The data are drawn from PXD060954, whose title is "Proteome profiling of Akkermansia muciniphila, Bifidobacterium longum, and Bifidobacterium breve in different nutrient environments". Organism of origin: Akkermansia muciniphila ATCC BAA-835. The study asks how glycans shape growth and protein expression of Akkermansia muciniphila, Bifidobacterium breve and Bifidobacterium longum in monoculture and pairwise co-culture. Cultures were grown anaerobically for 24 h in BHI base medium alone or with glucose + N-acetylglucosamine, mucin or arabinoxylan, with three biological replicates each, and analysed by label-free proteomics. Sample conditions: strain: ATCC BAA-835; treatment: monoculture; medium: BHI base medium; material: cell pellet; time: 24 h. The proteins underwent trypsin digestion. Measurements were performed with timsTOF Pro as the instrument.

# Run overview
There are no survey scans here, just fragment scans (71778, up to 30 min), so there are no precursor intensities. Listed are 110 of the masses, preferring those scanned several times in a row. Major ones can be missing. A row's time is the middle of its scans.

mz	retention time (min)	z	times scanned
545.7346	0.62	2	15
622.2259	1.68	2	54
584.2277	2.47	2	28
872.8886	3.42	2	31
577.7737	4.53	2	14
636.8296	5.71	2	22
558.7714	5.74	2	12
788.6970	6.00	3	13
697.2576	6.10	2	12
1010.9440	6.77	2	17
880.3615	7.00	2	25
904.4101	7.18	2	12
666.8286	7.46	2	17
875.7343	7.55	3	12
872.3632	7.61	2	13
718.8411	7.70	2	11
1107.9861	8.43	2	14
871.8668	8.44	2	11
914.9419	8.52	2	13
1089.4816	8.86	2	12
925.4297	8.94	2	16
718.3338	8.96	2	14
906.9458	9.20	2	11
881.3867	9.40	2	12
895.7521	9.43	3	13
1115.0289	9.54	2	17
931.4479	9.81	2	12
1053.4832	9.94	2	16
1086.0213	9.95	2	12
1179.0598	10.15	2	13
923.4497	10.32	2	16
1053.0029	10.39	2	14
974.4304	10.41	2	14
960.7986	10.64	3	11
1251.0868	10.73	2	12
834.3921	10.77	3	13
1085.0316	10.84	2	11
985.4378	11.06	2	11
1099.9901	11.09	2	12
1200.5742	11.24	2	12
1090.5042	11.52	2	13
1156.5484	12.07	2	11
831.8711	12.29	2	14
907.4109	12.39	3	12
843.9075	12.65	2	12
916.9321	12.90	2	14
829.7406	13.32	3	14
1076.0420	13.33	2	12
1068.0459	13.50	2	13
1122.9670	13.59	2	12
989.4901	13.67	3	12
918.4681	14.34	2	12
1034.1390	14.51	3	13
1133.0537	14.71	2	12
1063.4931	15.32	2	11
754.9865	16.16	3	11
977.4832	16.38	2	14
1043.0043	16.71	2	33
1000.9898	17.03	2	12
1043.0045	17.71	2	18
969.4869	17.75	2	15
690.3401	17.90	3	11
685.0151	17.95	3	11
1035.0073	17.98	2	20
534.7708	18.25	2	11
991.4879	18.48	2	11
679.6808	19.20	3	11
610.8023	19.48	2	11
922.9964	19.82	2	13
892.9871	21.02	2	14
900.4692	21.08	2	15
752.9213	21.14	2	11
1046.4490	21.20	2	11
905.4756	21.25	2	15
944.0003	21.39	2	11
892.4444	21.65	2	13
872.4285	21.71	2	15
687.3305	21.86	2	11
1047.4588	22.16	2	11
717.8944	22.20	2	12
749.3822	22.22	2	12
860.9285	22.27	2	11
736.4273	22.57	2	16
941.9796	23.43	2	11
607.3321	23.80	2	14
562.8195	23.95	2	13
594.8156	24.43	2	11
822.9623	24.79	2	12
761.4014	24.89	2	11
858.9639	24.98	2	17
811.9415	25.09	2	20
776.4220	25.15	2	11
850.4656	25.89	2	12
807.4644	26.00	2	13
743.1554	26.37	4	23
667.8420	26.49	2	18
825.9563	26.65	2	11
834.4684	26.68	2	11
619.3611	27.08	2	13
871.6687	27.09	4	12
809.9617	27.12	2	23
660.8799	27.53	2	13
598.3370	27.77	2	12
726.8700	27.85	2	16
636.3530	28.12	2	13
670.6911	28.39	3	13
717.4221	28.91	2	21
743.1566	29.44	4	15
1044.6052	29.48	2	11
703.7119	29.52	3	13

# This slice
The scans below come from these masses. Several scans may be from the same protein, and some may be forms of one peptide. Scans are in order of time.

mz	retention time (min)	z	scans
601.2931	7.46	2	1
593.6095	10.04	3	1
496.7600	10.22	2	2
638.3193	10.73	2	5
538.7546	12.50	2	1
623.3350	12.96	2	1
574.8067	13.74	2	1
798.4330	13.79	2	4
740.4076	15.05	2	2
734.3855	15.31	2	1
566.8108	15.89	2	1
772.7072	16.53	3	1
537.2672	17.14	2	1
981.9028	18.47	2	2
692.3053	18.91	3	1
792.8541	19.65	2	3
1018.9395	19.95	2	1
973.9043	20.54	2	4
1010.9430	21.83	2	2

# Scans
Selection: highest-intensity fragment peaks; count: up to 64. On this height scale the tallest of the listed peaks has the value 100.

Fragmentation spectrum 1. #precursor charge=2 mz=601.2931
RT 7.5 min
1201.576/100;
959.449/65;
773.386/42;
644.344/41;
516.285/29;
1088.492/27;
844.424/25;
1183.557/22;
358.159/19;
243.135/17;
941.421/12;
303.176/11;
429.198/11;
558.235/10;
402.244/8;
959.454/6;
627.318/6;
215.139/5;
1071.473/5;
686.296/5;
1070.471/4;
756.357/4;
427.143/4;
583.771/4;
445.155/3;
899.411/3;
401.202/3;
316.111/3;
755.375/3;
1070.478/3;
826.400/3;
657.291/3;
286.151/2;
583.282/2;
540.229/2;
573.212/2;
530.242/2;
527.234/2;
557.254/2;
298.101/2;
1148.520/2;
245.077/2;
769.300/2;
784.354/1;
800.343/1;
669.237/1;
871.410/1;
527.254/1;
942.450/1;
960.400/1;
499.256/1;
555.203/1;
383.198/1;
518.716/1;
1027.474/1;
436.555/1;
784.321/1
Annotated peaks: y(2) at 303.176, y(3) at 402.244, y(4) at 516.285, y(5) at 644.344, y(6) at 773.386, y(7) at 844.424, y(8) at 959.454, y(9) at 1088.492, b(2) at 243.135, b(3) at 358.159, b(4) at 429.198, b(5) at 558.235, b(6) at 686.296, b(7) at 800.343, b(8) at 899.411, b(9) at 1027.474, y(2)-17 at 286.151, y(4)-17 at 499.256, y(5)-17 at 627.318, y(6)-18 at 755.375, y(6)-17 at 756.357, y(7)-18 at 826.400, y(9)-18 at 1070.478, y(9)-17 at 1071.473, b(5)-18 at 540.229, a(2) at 215.139, a(4) at 401.202, a(5) at 530.242, a(8) at 871.410, precursor at 1201.576, int. ED at 245.077, int. EDA-18 at 298.101, int. EDA at 316.111, int. EDAE at 445.155
Proposed sequence: IEDAEQNVQR
Estimated confidence: almost certain
From: RNA polymerase sigma factor SigA (sigA, B2UM02)

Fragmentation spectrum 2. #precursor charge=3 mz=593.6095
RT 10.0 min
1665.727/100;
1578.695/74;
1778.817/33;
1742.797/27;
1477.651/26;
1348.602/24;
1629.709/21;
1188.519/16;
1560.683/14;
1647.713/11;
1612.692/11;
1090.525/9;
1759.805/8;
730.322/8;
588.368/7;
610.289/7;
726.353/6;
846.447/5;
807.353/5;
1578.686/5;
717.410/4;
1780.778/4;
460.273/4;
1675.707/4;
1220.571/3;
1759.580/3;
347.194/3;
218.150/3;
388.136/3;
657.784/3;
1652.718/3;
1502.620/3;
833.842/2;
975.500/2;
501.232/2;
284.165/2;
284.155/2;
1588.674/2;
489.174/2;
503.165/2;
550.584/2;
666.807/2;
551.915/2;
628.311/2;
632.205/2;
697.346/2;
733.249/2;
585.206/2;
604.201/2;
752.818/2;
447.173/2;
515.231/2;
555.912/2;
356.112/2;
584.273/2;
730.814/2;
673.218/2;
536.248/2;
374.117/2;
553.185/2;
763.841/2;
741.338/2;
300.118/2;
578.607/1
Annotated peaks: y(2) at 218.150, y(3) at 347.194, y(4) at 460.273, y(5) at 588.368, y(6) at 717.410, y(7) at 846.447, y(8) at 975.500, y(9) at 1090.525, y(10)^2+ at 610.289, y(11) at 1348.602, y(12) at 1477.651, y(13) at 1578.695, y(14) at 1665.727, y(14)^3+ at 555.912, y(12)-18^2+ at 730.322, y(12)-17^2+ at 730.814, y(13)-18 at 1560.683, y(14)-18 at 1647.713, b(3)-18 at 284.165, precursor at 1778.817, int. EED at 374.117, int. EEE at 388.136, int. STEE at 447.173
Proposed sequence: ISTEEEDEEEKLEAK
Estimated confidence: almost certain
From: RNA polymerase sigma factor SigA (sigA, B2UM02)

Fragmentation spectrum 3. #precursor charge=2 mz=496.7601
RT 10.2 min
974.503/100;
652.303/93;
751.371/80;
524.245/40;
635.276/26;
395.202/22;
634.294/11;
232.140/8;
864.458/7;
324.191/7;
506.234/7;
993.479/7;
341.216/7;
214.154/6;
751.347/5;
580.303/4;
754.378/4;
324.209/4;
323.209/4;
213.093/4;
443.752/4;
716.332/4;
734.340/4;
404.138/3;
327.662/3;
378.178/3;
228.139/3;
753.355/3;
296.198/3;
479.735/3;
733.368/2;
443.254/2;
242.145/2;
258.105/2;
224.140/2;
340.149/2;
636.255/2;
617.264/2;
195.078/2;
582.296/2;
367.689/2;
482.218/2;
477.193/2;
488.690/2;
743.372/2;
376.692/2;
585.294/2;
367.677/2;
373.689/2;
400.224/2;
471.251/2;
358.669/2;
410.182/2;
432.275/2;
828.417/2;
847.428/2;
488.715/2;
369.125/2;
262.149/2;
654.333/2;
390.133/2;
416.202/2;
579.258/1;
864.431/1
Annotated peaks: y(2) at 232.140, y(3) at 395.202, y(4) at 524.245, y(5) at 652.303, y(6) at 751.371, y(7) at 864.458, b(2) at 242.145, b(3) at 341.216, y(3)-17 at 378.178, y(4)-18 at 506.234, y(5)-18 at 634.294, y(5)-17 at 635.276, y(6)-18 at 733.368, y(6)-17 at 734.340, y(6)-17^2+ at 367.677, y(7)-17 at 847.428, b(2)-18 at 224.140, b(3)-18 at 323.209, b(3)-17 at 324.191, b(5)-18 at 580.303, b(6)-18 at 743.372, a(2) at 214.154, int. QE at 258.105
Proposed sequence: QLVQEYGR
Estimated confidence: almost certain
From: RNA polymerase sigma factor SigA (sigA, B2UM02)

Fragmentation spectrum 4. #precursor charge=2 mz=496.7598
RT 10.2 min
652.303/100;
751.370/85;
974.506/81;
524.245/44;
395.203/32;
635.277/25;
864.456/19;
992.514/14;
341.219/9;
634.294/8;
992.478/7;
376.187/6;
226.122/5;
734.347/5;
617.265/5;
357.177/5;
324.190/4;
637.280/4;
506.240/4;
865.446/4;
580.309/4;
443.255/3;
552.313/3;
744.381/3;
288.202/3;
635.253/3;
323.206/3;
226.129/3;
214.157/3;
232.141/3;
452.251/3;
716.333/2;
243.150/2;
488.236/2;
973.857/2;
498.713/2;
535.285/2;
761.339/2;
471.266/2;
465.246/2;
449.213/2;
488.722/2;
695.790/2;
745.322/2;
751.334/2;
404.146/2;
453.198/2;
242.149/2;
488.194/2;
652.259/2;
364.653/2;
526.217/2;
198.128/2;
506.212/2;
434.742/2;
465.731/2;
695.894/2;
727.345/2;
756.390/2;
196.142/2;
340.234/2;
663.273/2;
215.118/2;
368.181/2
The same precursor as scan 3 and at about the same time. The peaks in common include that scan's b(2), b(3), y(2), y(3), y(4), y(5), y(6) and y(7).
Annotated peaks: y(2) at 232.141, y(3) at 395.203, y(4) at 524.245, y(5) at 652.303, y(6) at 751.370, y(6)^2+ at 376.187, y(7) at 864.456, b(2) at 242.149, b(3) at 341.219, y(4)-18 at 506.240, y(5)-18 at 634.294, y(5)-17 at 635.277, y(6)-17 at 734.347, b(3)-18 at 323.206, b(3)-17 at 324.190, b(4)-17 at 452.251, b(5)-18 at 580.309, a(2) at 214.157, precursor at 992.514, int. VQE at 357.177
Proposed sequence: QLVQEYGR
Estimated confidence: almost certain
From: RNA polymerase sigma factor SigA (sigA, B2UM02)

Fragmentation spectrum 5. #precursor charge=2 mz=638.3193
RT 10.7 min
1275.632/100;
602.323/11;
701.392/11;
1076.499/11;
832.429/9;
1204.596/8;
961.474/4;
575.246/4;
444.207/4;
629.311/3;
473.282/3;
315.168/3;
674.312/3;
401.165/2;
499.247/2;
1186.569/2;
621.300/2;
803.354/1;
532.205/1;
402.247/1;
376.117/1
Annotated peaks: y(3) at 402.247, y(4) at 473.282, y(5) at 602.323, y(6) at 701.392, y(7) at 832.429, y(8) at 961.474, y(9) at 1076.499, y(10) at 1204.596, b(3) at 315.168, b(4) at 444.207, b(5) at 575.246, b(6) at 674.312, b(7) at 803.354, y(10)-18 at 1186.569, precursor-18^2+ at 629.311, precursor at 1275.632, int. DEM at 376.117
Proposed sequence: AKDEMVEANLR
Estimated confidence: almost certain
From: RNA polymerase sigma factor SigA (sigA, B2UM02)

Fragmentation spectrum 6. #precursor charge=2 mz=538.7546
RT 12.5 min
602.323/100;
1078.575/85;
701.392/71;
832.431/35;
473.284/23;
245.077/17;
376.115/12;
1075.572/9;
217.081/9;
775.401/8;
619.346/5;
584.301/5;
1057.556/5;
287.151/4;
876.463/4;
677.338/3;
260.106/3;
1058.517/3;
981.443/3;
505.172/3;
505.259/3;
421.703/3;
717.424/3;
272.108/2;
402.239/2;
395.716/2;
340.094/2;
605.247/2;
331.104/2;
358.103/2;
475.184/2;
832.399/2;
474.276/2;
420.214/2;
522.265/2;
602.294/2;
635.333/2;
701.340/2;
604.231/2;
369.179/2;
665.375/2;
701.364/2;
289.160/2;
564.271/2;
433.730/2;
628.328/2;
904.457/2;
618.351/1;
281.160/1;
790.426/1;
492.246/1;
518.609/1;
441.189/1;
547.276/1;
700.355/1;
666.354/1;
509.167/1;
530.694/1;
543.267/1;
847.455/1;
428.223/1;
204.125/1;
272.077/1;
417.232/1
Relative to scan 5, this peptide measures about 199.13 Da lighter. The peaks in common include scan 5's y(3), y(4), y(5), y(6) and y(7). Moved by the same mass: that scan's b(4) to 245.077 (b(2) here), b(5) to 376.115 (b(3) here), b(6) to 475.184 (b(4) here), b(7) to 604.231 (b(5) here).
Annotated peaks: y(3) at 402.239, y(4) at 473.284, y(5) at 602.323, y(6) at 701.392, y(7) at 832.431, b(2) at 245.077, b(3) at 376.115, b(4) at 475.184, b(5) at 604.231, b(3)-18 at 358.103, a(2) at 217.081
Proposed sequence: DEMVEANLR
Estimated confidence: almost certain
From: RNA polymerase sigma factor SigA (sigA, B2UM02)

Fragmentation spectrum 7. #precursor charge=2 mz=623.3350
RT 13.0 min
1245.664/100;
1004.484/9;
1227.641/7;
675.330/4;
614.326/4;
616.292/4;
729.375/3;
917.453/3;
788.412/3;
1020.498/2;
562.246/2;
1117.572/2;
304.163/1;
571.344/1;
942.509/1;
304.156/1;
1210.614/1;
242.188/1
Annotated peaks: y(2) at 304.163, y(4) at 562.246, y(5) at 675.330, y(6) at 788.412, y(7) at 917.453, y(8) at 1004.484, y(9) at 1117.572, b(2) at 242.188, b(5) at 571.344, b(8) at 942.509, precursor-18^2+ at 614.326, precursor at 1245.664
Proposed sequence: KLSEILEEER
Estimated confidence: almost certain
From: RNA polymerase sigma factor SigA (sigA, B2UM02)

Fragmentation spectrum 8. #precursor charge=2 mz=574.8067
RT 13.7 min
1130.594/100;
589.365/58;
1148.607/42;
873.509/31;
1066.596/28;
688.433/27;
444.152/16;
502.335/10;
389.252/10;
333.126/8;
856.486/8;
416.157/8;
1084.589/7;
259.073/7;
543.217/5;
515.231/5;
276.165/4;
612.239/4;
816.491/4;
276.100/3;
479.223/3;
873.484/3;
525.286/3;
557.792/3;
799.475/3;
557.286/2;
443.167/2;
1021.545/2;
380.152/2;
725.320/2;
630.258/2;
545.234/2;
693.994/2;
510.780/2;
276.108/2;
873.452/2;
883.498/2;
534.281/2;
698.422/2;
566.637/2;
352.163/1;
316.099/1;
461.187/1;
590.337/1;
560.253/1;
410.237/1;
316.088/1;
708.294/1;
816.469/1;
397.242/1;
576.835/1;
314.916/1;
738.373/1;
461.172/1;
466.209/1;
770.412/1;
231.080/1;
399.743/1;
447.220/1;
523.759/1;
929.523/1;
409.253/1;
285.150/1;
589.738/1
Annotated peaks: y(2) at 276.165, y(3) at 389.252, y(4) at 502.335, y(5) at 589.365, y(6) at 688.433, y(7) at 816.491, y(8) at 873.509, y(9)^2+ at 510.780, b(2) at 276.100, b(3) at 333.126, b(4) at 461.187, b(5) at 560.253, b(8) at 873.452, y(7)-17 at 799.475, y(7)-18^2+ at 399.743, y(8)-17 at 856.486, b(2)-17 at 259.073, b(3)-17 at 316.099, b(4)-18 at 443.167, b(4)-17 at 444.152, b(5)-17 at 543.217, b(6)-17 at 630.258, precursor at 1148.607
Proposed sequence: QM(ox)GQVSLLTR
Estimated confidence: almost certain
From: RNA polymerase sigma factor SigA (sigA, B2UM02)

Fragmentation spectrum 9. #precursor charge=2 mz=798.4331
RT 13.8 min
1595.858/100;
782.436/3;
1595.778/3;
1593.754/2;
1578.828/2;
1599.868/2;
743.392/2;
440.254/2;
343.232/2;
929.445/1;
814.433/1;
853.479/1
Annotated peaks: y(6) at 743.392, y(7) at 814.433, y(8) at 929.445, b(3) at 343.232, b(7) at 782.436, b(8) at 853.479, b(4)-17 at 440.254, precursor at 1595.858
Proposed sequence: KITNPIDAPEIQEK
Estimated confidence: highly likely
From: RNA polymerase sigma factor SigA (sigA, B2UM02)

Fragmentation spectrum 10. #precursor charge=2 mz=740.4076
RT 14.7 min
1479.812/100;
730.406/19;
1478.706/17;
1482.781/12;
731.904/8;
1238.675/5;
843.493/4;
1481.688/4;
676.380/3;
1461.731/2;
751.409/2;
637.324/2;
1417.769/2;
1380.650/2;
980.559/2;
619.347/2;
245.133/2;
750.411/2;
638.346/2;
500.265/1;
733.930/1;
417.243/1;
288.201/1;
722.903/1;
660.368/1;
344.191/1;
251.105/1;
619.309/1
Annotated peaks: y(2) at 288.201, y(3) at 417.243, y(6) at 730.406, y(7) at 843.493, y(8) at 980.559, y(10)^2+ at 619.347, b(4) at 500.265, b(5) at 637.324, b(6) at 750.411, b(5)-18 at 619.309, precursor-17^2+ at 731.904, precursor at 1479.812
Proposed sequence: ELKEHLAELELR
Estimated confidence: almost certain
From: RNA polymerase sigma factor SigA (sigA, B2UM02)

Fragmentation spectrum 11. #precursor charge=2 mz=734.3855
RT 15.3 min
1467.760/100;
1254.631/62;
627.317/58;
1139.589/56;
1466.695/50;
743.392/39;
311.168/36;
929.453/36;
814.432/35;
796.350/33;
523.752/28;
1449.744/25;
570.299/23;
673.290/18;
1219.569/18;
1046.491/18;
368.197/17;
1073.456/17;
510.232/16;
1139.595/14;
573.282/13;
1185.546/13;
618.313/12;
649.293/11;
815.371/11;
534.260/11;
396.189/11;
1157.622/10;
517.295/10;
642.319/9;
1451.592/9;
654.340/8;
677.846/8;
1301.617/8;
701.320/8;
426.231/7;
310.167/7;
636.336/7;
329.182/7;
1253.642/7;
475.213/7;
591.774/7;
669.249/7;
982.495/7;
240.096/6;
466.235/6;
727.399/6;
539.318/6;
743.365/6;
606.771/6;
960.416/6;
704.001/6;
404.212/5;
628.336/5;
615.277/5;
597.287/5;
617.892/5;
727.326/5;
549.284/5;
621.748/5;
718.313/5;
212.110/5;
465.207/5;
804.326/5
Relative to scan 9, this peptide measures about 128.10 Da lighter. Shared peaks include scan 9's y(6), y(7) and y(8). Shifted by that mass: scan 9's b(7) to 654.340 (b(6) here).
Annotated peaks: y(3) at 404.212, y(4) at 517.295, y(6) at 743.392, y(7) at 814.432, y(8) at 929.453, y(10) at 1139.595, y(10)^2+ at 570.299, y(11) at 1253.642, y(11)^2+ at 627.317, y(12)^2+ at 677.846, b(3) at 329.182, b(4) at 426.231, b(5) at 539.318, b(6) at 654.340, y(5)-18 at 628.336, y(11)-18^2+ at 618.313, b(3)-18 at 311.168, b(6)-18 at 636.336, precursor at 1467.760, int. PEIQE at 597.287
Proposed sequence: ITNPIDAPEIQEK
Estimated confidence: almost certain
From: RNA polymerase sigma factor SigA (sigA, B2UM02)

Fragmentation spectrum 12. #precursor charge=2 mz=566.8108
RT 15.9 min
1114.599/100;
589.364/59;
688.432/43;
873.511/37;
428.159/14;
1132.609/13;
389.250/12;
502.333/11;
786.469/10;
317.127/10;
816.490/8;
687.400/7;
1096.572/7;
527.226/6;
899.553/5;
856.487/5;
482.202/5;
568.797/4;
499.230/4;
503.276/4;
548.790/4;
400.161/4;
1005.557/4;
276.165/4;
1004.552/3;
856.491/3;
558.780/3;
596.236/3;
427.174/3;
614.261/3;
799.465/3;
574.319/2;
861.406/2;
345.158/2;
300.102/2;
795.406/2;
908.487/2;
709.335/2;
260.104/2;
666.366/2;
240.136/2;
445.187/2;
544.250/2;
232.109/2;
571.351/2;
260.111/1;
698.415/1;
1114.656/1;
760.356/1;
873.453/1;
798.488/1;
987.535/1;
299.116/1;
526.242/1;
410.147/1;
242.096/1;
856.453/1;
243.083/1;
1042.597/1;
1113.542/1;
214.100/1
Relative to scan 8, the neutral mass is about 15.99 Da lighter. Shared peaks include scan 8's y(2), y(3), y(4), y(5), y(6), y(7) and y(8). Moved by the same mass: that scan's b(2) to 260.104, b(3) to 317.127, b(4) to 445.187, b(5) to 544.250.
Annotated peaks: y(2) at 276.165, y(3) at 389.250, y(4) at 502.333, y(5) at 589.364, y(6) at 688.432, y(7) at 816.490, y(8) at 873.511, y(9) at 1004.552, b(2) at 260.104, b(3) at 317.127, b(4) at 445.187, b(5) at 544.250, y(5)-18 at 571.351, y(7)-17 at 799.465, y(8)-17 at 856.487, b(2)-18 at 242.096, b(3)-18 at 299.116, b(3)-17 at 300.102, b(4)-18 at 427.174, b(4)-17 at 428.159, b(5)-18 at 526.242, b(5)-17 at 527.226, b(6)-17 at 614.261, a(2) at 232.109, precursor at 1132.609, y(9) 13C at 1005.557
Proposed sequence: QMGQVSLLTR
Estimated confidence: almost certain
From: RNA polymerase sigma factor SigA (sigA, B2UM02)
Looks chimeric with: AC(cam)IVLEQGLK, charge 2, m/z 565.81; its peaks: b(3) at 345.158, y(5) at 574.319, y(6) at 687.400, y(7) at 786.469, y(8) at 899.553

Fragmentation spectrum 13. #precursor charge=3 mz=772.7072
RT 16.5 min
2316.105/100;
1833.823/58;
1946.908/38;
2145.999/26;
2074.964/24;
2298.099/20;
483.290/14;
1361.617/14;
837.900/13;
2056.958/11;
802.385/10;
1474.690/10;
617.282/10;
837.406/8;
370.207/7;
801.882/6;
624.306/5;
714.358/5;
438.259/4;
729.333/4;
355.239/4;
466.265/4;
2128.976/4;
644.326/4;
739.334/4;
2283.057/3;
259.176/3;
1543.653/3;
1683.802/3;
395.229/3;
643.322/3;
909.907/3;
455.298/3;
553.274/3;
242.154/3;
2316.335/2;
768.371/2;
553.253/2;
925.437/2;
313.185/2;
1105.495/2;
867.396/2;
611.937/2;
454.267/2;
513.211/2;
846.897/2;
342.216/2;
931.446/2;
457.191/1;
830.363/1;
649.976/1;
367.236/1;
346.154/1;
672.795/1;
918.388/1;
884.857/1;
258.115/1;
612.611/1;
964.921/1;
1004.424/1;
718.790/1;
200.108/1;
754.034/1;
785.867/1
Annotated peaks: y(5) at 553.274, y(6) at 624.306, y(7) at 739.334, y(8) at 867.396, y(10) at 1105.495, y(10)^2+ at 553.253, y(11)^2+ at 617.282, y(12) at 1361.617, y(13) at 1474.690, y(14)^2+ at 801.882, y(15)^2+ at 837.406, y(16) at 1833.823, y(17) at 1946.908, y(18) at 2074.964, y(19) at 2145.999, b(4) at 370.207, b(5) at 483.290, b(6) at 643.322, b(7) at 714.358, y(12)-17^2+ at 672.795, y(13)-17^2+ at 729.333, y(18)-18 at 2056.958, y(19)-17 at 2128.976, b(5)-17 at 466.265, b(15)-18^2+ at 837.900, a(5) at 455.298, precursor at 2316.105, int. LAQ at 313.185, y(14)^2+ 13C at 802.385
Proposed sequence: GLAQLC(cam)AQIQQTHQDASGSFR
Estimated confidence: almost certain
From: RNA polymerase sigma factor SigA (sigA, B2UM02)

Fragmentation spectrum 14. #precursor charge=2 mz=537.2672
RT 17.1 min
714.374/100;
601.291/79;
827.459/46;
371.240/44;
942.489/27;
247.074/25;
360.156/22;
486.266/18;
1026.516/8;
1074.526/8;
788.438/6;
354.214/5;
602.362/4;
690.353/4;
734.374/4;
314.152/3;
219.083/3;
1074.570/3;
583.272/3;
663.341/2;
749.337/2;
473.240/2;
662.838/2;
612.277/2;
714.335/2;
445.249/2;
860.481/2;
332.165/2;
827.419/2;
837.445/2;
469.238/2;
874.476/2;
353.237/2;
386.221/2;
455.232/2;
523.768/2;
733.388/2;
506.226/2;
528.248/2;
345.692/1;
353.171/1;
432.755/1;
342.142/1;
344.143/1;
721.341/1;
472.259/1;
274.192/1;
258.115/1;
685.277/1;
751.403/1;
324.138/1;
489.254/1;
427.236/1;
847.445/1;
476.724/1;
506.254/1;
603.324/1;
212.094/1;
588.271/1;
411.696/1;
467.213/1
Annotated peaks: y(2) at 274.192, y(3) at 371.240, y(4) at 486.266, y(5) at 601.291, y(6) at 714.374, y(7) at 827.459, y(8) at 942.489, b(2) at 247.074, b(3) at 360.156, b(4) at 473.240, b(5) at 588.271, y(3)-17 at 354.214, y(4)-17 at 469.238, y(5)-18 at 583.272, b(3)-18 at 342.142, b(4)-18 at 455.232, b(6)-18 at 685.277, a(2) at 219.083, a(3) at 332.165, a(4) at 445.249, int. LDD at 344.143
Proposed sequence: MDILDDPVR
Estimated confidence: almost certain
From: RNA polymerase sigma factor SigA (sigA, B2UM02)

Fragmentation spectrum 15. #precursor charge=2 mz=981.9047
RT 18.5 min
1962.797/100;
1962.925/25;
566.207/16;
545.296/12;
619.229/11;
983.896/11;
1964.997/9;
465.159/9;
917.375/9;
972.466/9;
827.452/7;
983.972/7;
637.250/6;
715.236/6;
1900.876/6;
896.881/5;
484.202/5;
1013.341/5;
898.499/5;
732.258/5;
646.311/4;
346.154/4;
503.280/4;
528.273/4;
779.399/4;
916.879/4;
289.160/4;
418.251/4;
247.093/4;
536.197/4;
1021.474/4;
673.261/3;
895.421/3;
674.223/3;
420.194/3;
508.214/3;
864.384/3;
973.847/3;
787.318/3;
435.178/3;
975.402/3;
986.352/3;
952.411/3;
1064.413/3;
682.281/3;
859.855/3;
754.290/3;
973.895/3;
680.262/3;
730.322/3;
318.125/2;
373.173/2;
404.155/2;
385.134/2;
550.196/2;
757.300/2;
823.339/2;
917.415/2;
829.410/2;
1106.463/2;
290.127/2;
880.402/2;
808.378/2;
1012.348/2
Annotated peaks: y(4) at 545.296, y(6) at 779.399, y(14)^2+ at 823.339, b(2) at 318.125, b(3) at 465.159, b(4) at 566.207, b(8) at 1012.348, y(4)-17 at 528.273, b(5)-18 at 619.229, a(2) at 290.127, precursor at 1962.797
Proposed sequence: MWM(ox)TADEMGDAYQELR
Estimated confidence: highly likely
From: RNA polymerase sigma factor SigA (sigA, B2UM02)

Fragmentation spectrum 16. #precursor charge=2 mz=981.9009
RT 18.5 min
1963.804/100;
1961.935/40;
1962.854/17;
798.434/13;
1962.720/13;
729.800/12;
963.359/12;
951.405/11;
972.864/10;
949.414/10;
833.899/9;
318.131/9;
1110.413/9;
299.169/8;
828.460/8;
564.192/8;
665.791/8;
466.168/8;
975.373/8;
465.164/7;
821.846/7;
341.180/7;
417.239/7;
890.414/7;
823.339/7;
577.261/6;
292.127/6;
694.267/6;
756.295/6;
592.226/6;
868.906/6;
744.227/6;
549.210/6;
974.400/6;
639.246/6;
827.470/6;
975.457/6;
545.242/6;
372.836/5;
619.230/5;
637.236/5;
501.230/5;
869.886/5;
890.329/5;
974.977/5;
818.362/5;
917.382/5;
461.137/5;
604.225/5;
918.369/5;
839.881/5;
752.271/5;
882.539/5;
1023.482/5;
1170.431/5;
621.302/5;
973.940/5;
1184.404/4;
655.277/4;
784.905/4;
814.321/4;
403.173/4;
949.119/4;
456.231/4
Same precursor as scan 15 and at about the same time. The peaks in common include scan 15's b(2), b(3) and y(14)^2+.
Annotated peaks: y(3) at 417.239, y(14)^2+ at 823.339, b(2) at 318.131, b(3) at 465.164, b(5) at 637.236, b(6) at 752.271, b(10) at 1184.404, y(11)-17^2+ at 655.277, b(5)-18 at 619.230
Proposed sequence: MWM(ox)TADEMGDAYQELR
Estimated confidence: highly likely
From: RNA polymerase sigma factor SigA (sigA, B2UM02)

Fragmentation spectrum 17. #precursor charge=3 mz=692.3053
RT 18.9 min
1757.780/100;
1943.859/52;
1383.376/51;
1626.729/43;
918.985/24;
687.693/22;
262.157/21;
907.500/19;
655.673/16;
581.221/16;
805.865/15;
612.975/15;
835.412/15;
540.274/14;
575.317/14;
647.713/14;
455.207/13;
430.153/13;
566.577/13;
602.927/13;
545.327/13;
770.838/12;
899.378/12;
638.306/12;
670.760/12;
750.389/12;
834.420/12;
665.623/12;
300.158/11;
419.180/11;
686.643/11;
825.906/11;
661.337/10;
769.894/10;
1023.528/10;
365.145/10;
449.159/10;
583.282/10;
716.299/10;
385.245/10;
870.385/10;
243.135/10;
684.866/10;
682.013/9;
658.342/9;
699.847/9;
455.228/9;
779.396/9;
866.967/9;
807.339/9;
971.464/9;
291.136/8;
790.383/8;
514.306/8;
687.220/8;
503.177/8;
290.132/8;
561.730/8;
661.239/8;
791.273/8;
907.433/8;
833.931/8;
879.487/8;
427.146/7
Annotated peaks: y(7) at 907.500, y(9)^2+ at 540.274, y(14) at 1626.729, y(15) at 1757.780, y(16) at 1943.859, b(3) at 449.159, y(15)-18^2+ at 870.385, a(2) at 290.132
Proposed sequence: MWMTADEMGDAYQELRK
Estimated confidence: highly likely
From: RNA polymerase sigma factor SigA (sigA, B2UM02)

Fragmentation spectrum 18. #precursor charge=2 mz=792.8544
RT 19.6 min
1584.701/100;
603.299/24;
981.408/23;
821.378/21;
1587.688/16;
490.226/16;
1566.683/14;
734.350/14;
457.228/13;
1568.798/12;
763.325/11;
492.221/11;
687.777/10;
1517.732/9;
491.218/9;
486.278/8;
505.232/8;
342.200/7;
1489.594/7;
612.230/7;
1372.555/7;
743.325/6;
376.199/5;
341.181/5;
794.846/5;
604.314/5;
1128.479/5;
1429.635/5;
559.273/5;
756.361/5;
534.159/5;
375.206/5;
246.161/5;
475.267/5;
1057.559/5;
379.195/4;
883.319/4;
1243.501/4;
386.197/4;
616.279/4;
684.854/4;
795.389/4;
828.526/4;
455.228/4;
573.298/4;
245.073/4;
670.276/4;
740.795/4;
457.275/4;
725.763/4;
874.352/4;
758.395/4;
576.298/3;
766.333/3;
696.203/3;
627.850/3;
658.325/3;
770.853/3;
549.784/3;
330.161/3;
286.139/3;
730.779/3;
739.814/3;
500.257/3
Annotated peaks: y(4) at 490.226, y(5) at 603.299, y(6) at 734.350, y(7) at 821.378, y(8) at 981.408, y(8)^2+ at 491.218, y(9) at 1128.479, y(10) at 1243.501, y(11) at 1372.555, y(12)^2+ at 743.325, b(3) at 342.200, b(4) at 457.228, precursor at 1584.701
Proposed sequence: VIEDFC(cam)SMIDEAR
Estimated confidence: almost certain
From: RNA polymerase sigma factor SigA (sigA, B2UM02)

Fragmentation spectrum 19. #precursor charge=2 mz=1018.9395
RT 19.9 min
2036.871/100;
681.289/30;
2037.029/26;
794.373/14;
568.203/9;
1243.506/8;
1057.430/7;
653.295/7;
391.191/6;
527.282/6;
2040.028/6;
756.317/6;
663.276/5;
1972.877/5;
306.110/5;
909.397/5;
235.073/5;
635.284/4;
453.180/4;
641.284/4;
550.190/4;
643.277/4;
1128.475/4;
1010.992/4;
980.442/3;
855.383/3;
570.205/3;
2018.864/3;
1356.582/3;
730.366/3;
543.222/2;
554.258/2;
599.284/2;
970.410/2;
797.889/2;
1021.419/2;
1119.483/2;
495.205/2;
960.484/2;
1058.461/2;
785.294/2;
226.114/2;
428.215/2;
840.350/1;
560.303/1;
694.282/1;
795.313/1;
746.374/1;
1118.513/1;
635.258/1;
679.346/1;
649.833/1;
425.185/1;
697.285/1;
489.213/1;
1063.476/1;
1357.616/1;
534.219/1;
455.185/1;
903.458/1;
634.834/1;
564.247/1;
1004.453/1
Annotated peaks: y(3) at 391.191, y(4) at 554.258, y(5) at 641.284, y(6) at 756.317, y(7) at 855.383, y(8) at 970.410, y(9) at 1057.430, y(10) at 1128.475, y(11) at 1243.506, y(12) at 1356.582, b(2) at 235.073, b(3) at 306.110, b(4) at 453.180, b(5) at 568.203, b(6) at 681.289, b(7) at 794.373, b(8) at 909.397, b(9) at 980.442, b(5)-18 at 550.190, b(6)-18 at 663.276, a(4) at 425.185, a(6) at 653.295, precursor at 2036.871
Proposed sequence: SM(ox)AFDIIDASDVDSYTDR
Estimated confidence: almost certain
From: RNA polymerase sigma factor SigA (sigA, B2UM02)

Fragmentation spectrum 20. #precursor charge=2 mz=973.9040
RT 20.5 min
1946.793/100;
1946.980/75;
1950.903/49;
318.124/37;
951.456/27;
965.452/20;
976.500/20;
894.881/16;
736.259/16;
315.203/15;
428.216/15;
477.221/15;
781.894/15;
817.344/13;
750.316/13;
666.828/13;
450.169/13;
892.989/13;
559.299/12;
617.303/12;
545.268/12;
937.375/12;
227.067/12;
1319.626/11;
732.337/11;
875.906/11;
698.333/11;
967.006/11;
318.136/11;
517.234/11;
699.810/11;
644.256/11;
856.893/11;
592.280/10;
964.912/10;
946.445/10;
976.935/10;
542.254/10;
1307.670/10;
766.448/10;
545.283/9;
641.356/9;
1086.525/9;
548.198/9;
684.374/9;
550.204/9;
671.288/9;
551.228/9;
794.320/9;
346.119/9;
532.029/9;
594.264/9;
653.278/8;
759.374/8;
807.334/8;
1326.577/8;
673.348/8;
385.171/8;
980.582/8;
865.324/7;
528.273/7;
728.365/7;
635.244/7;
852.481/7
Annotated peaks: y(8) at 951.456, y(11) at 1326.577, b(2) at 318.124, b(7) at 865.324, y(4)-17 at 528.273, precursor-18^2+ at 964.912
Proposed sequence: MWMTADEMGDAYQELR
Estimated confidence: highly likely
From: RNA polymerase sigma factor SigA (sigA, B2UM02)

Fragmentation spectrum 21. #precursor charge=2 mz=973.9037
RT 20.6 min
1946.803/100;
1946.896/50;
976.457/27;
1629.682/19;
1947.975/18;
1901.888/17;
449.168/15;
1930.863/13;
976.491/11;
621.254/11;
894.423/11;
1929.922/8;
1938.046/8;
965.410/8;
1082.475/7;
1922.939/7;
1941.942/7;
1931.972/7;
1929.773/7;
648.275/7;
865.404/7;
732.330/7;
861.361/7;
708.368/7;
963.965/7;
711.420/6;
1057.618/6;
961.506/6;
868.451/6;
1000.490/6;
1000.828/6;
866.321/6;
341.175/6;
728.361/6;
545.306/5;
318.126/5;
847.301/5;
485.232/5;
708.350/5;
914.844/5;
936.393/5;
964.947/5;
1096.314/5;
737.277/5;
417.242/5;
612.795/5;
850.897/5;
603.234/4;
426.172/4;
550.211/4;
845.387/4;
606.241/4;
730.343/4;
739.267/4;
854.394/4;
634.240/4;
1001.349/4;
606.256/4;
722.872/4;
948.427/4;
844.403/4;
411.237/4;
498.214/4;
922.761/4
Against scan 16, the neutral mass is about 15.99 Da lighter. The peaks in common include scan 16's b(2) and y(3). Shifted by that mass: scan 16's b(3) to 449.168, b(5) to 621.254.
Annotated peaks: y(3) at 417.242, y(4) at 545.306, y(5) at 708.368, y(7) at 894.423, y(9) at 1082.475, y(14) at 1629.682, b(2) at 318.126, b(3) at 449.168, b(4) at 550.211, b(5) at 621.254, b(5)-18 at 603.234, b(7)-18 at 847.301, precursor-17^2+ at 965.410, precursor at 1946.803
Proposed sequence: MWMTADEMGDAYQELR
Estimated confidence: almost certain
From: RNA polymerase sigma factor SigA (sigA, B2UM02)

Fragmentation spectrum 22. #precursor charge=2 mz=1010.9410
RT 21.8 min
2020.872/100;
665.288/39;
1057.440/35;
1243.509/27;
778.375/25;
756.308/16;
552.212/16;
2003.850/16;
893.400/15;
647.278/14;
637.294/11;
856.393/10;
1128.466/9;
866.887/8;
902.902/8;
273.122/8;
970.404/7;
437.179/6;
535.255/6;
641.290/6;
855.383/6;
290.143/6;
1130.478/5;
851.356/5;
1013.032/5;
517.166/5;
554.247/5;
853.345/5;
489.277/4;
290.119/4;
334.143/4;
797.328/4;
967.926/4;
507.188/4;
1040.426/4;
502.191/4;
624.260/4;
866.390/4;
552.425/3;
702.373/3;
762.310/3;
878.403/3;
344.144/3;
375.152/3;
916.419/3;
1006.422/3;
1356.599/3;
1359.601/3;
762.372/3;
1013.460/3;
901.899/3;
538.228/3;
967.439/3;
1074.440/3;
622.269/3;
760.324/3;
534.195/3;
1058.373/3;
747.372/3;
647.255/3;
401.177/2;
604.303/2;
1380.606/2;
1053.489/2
Relative to scan 19, this peptide measures about 16.00 Da lighter. The peaks in common include that scan's y(5), y(6), y(7), y(8), y(9), y(10), y(11) and y(12). Moved by the same mass: scan 19's b(3) to 290.119, b(4) to 437.179, b(5) to 552.212, b(6) to 665.288, b(7) to 778.375.
Annotated peaks: y(2) at 290.143, y(4) at 554.247, y(5) at 641.290, y(6) at 756.308, y(7) at 855.383, y(8) at 970.404, y(9) at 1057.440, y(10) at 1128.466, y(11) at 1243.509, y(11)^2+ at 622.269, y(12) at 1356.599, y(15)^2+ at 866.390, y(16)^2+ at 901.899, y(17)^2+ at 967.439, b(3) at 290.119, b(4) at 437.179, b(5) at 552.212, b(6) at 665.288, b(7) at 778.375, b(8) at 893.400, b(13) at 1380.606, y(2)-17 at 273.122, y(5)-17 at 624.260, y(9)-17 at 1040.426, b(5)-18 at 534.195, b(6)-18 at 647.278, precursor at 2020.872
Proposed sequence: SMAFDIIDASDVDSYTDR
Estimated confidence: almost certain
From: RNA polymerase sigma factor SigA (sigA, B2UM02)

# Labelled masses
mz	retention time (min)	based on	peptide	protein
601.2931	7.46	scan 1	IEDAEQNVQR	sigA
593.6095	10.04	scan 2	ISTEEEDEEEKLEAK	sigA
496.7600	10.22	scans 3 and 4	QLVQEYGR	sigA
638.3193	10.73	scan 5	AKDEMVEANLR	sigA
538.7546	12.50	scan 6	DEMVEANLR	sigA
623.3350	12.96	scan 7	KLSEILEEER	sigA
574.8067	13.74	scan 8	QM(ox)GQVSLLTR	sigA
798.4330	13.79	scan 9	KITNPIDAPEIQEK	sigA
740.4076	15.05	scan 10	ELKEHLAELELR	sigA
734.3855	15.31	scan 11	ITNPIDAPEIQEK	sigA
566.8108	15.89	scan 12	QMGQVSLLTR	sigA
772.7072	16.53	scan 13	GLAQLC(cam)AQIQQTHQDASGSFR	sigA
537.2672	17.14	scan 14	MDILDDPVR	sigA
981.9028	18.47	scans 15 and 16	MWM(ox)TADEMGDAYQELR	sigA
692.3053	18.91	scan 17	MWMTADEMGDAYQELRK	sigA
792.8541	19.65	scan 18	VIEDFC(cam)SMIDEAR	sigA
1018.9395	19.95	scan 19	SM(ox)AFDIIDASDVDSYTDR	sigA
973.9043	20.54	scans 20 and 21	MWMTADEMGDAYQELR	sigA
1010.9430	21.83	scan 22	SMAFDIIDASDVDSYTDR	sigA

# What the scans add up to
- Scans 1, 2, 3, 4, 5, 6, 7, 8, 9, 10, 11, 12, 13, 14, 15, 16, 17, 18, 19, 20, 21 and 22: 16 peptides of RNA polymerase sigma factor SigA (sigA, B2UM02). These scans cover residues 131-140, 147-160, 202-219, 222-245, 250-259, 269-278, 322-342, 381-393, 411-439, 447-457 and 541-548 of its 688 residues.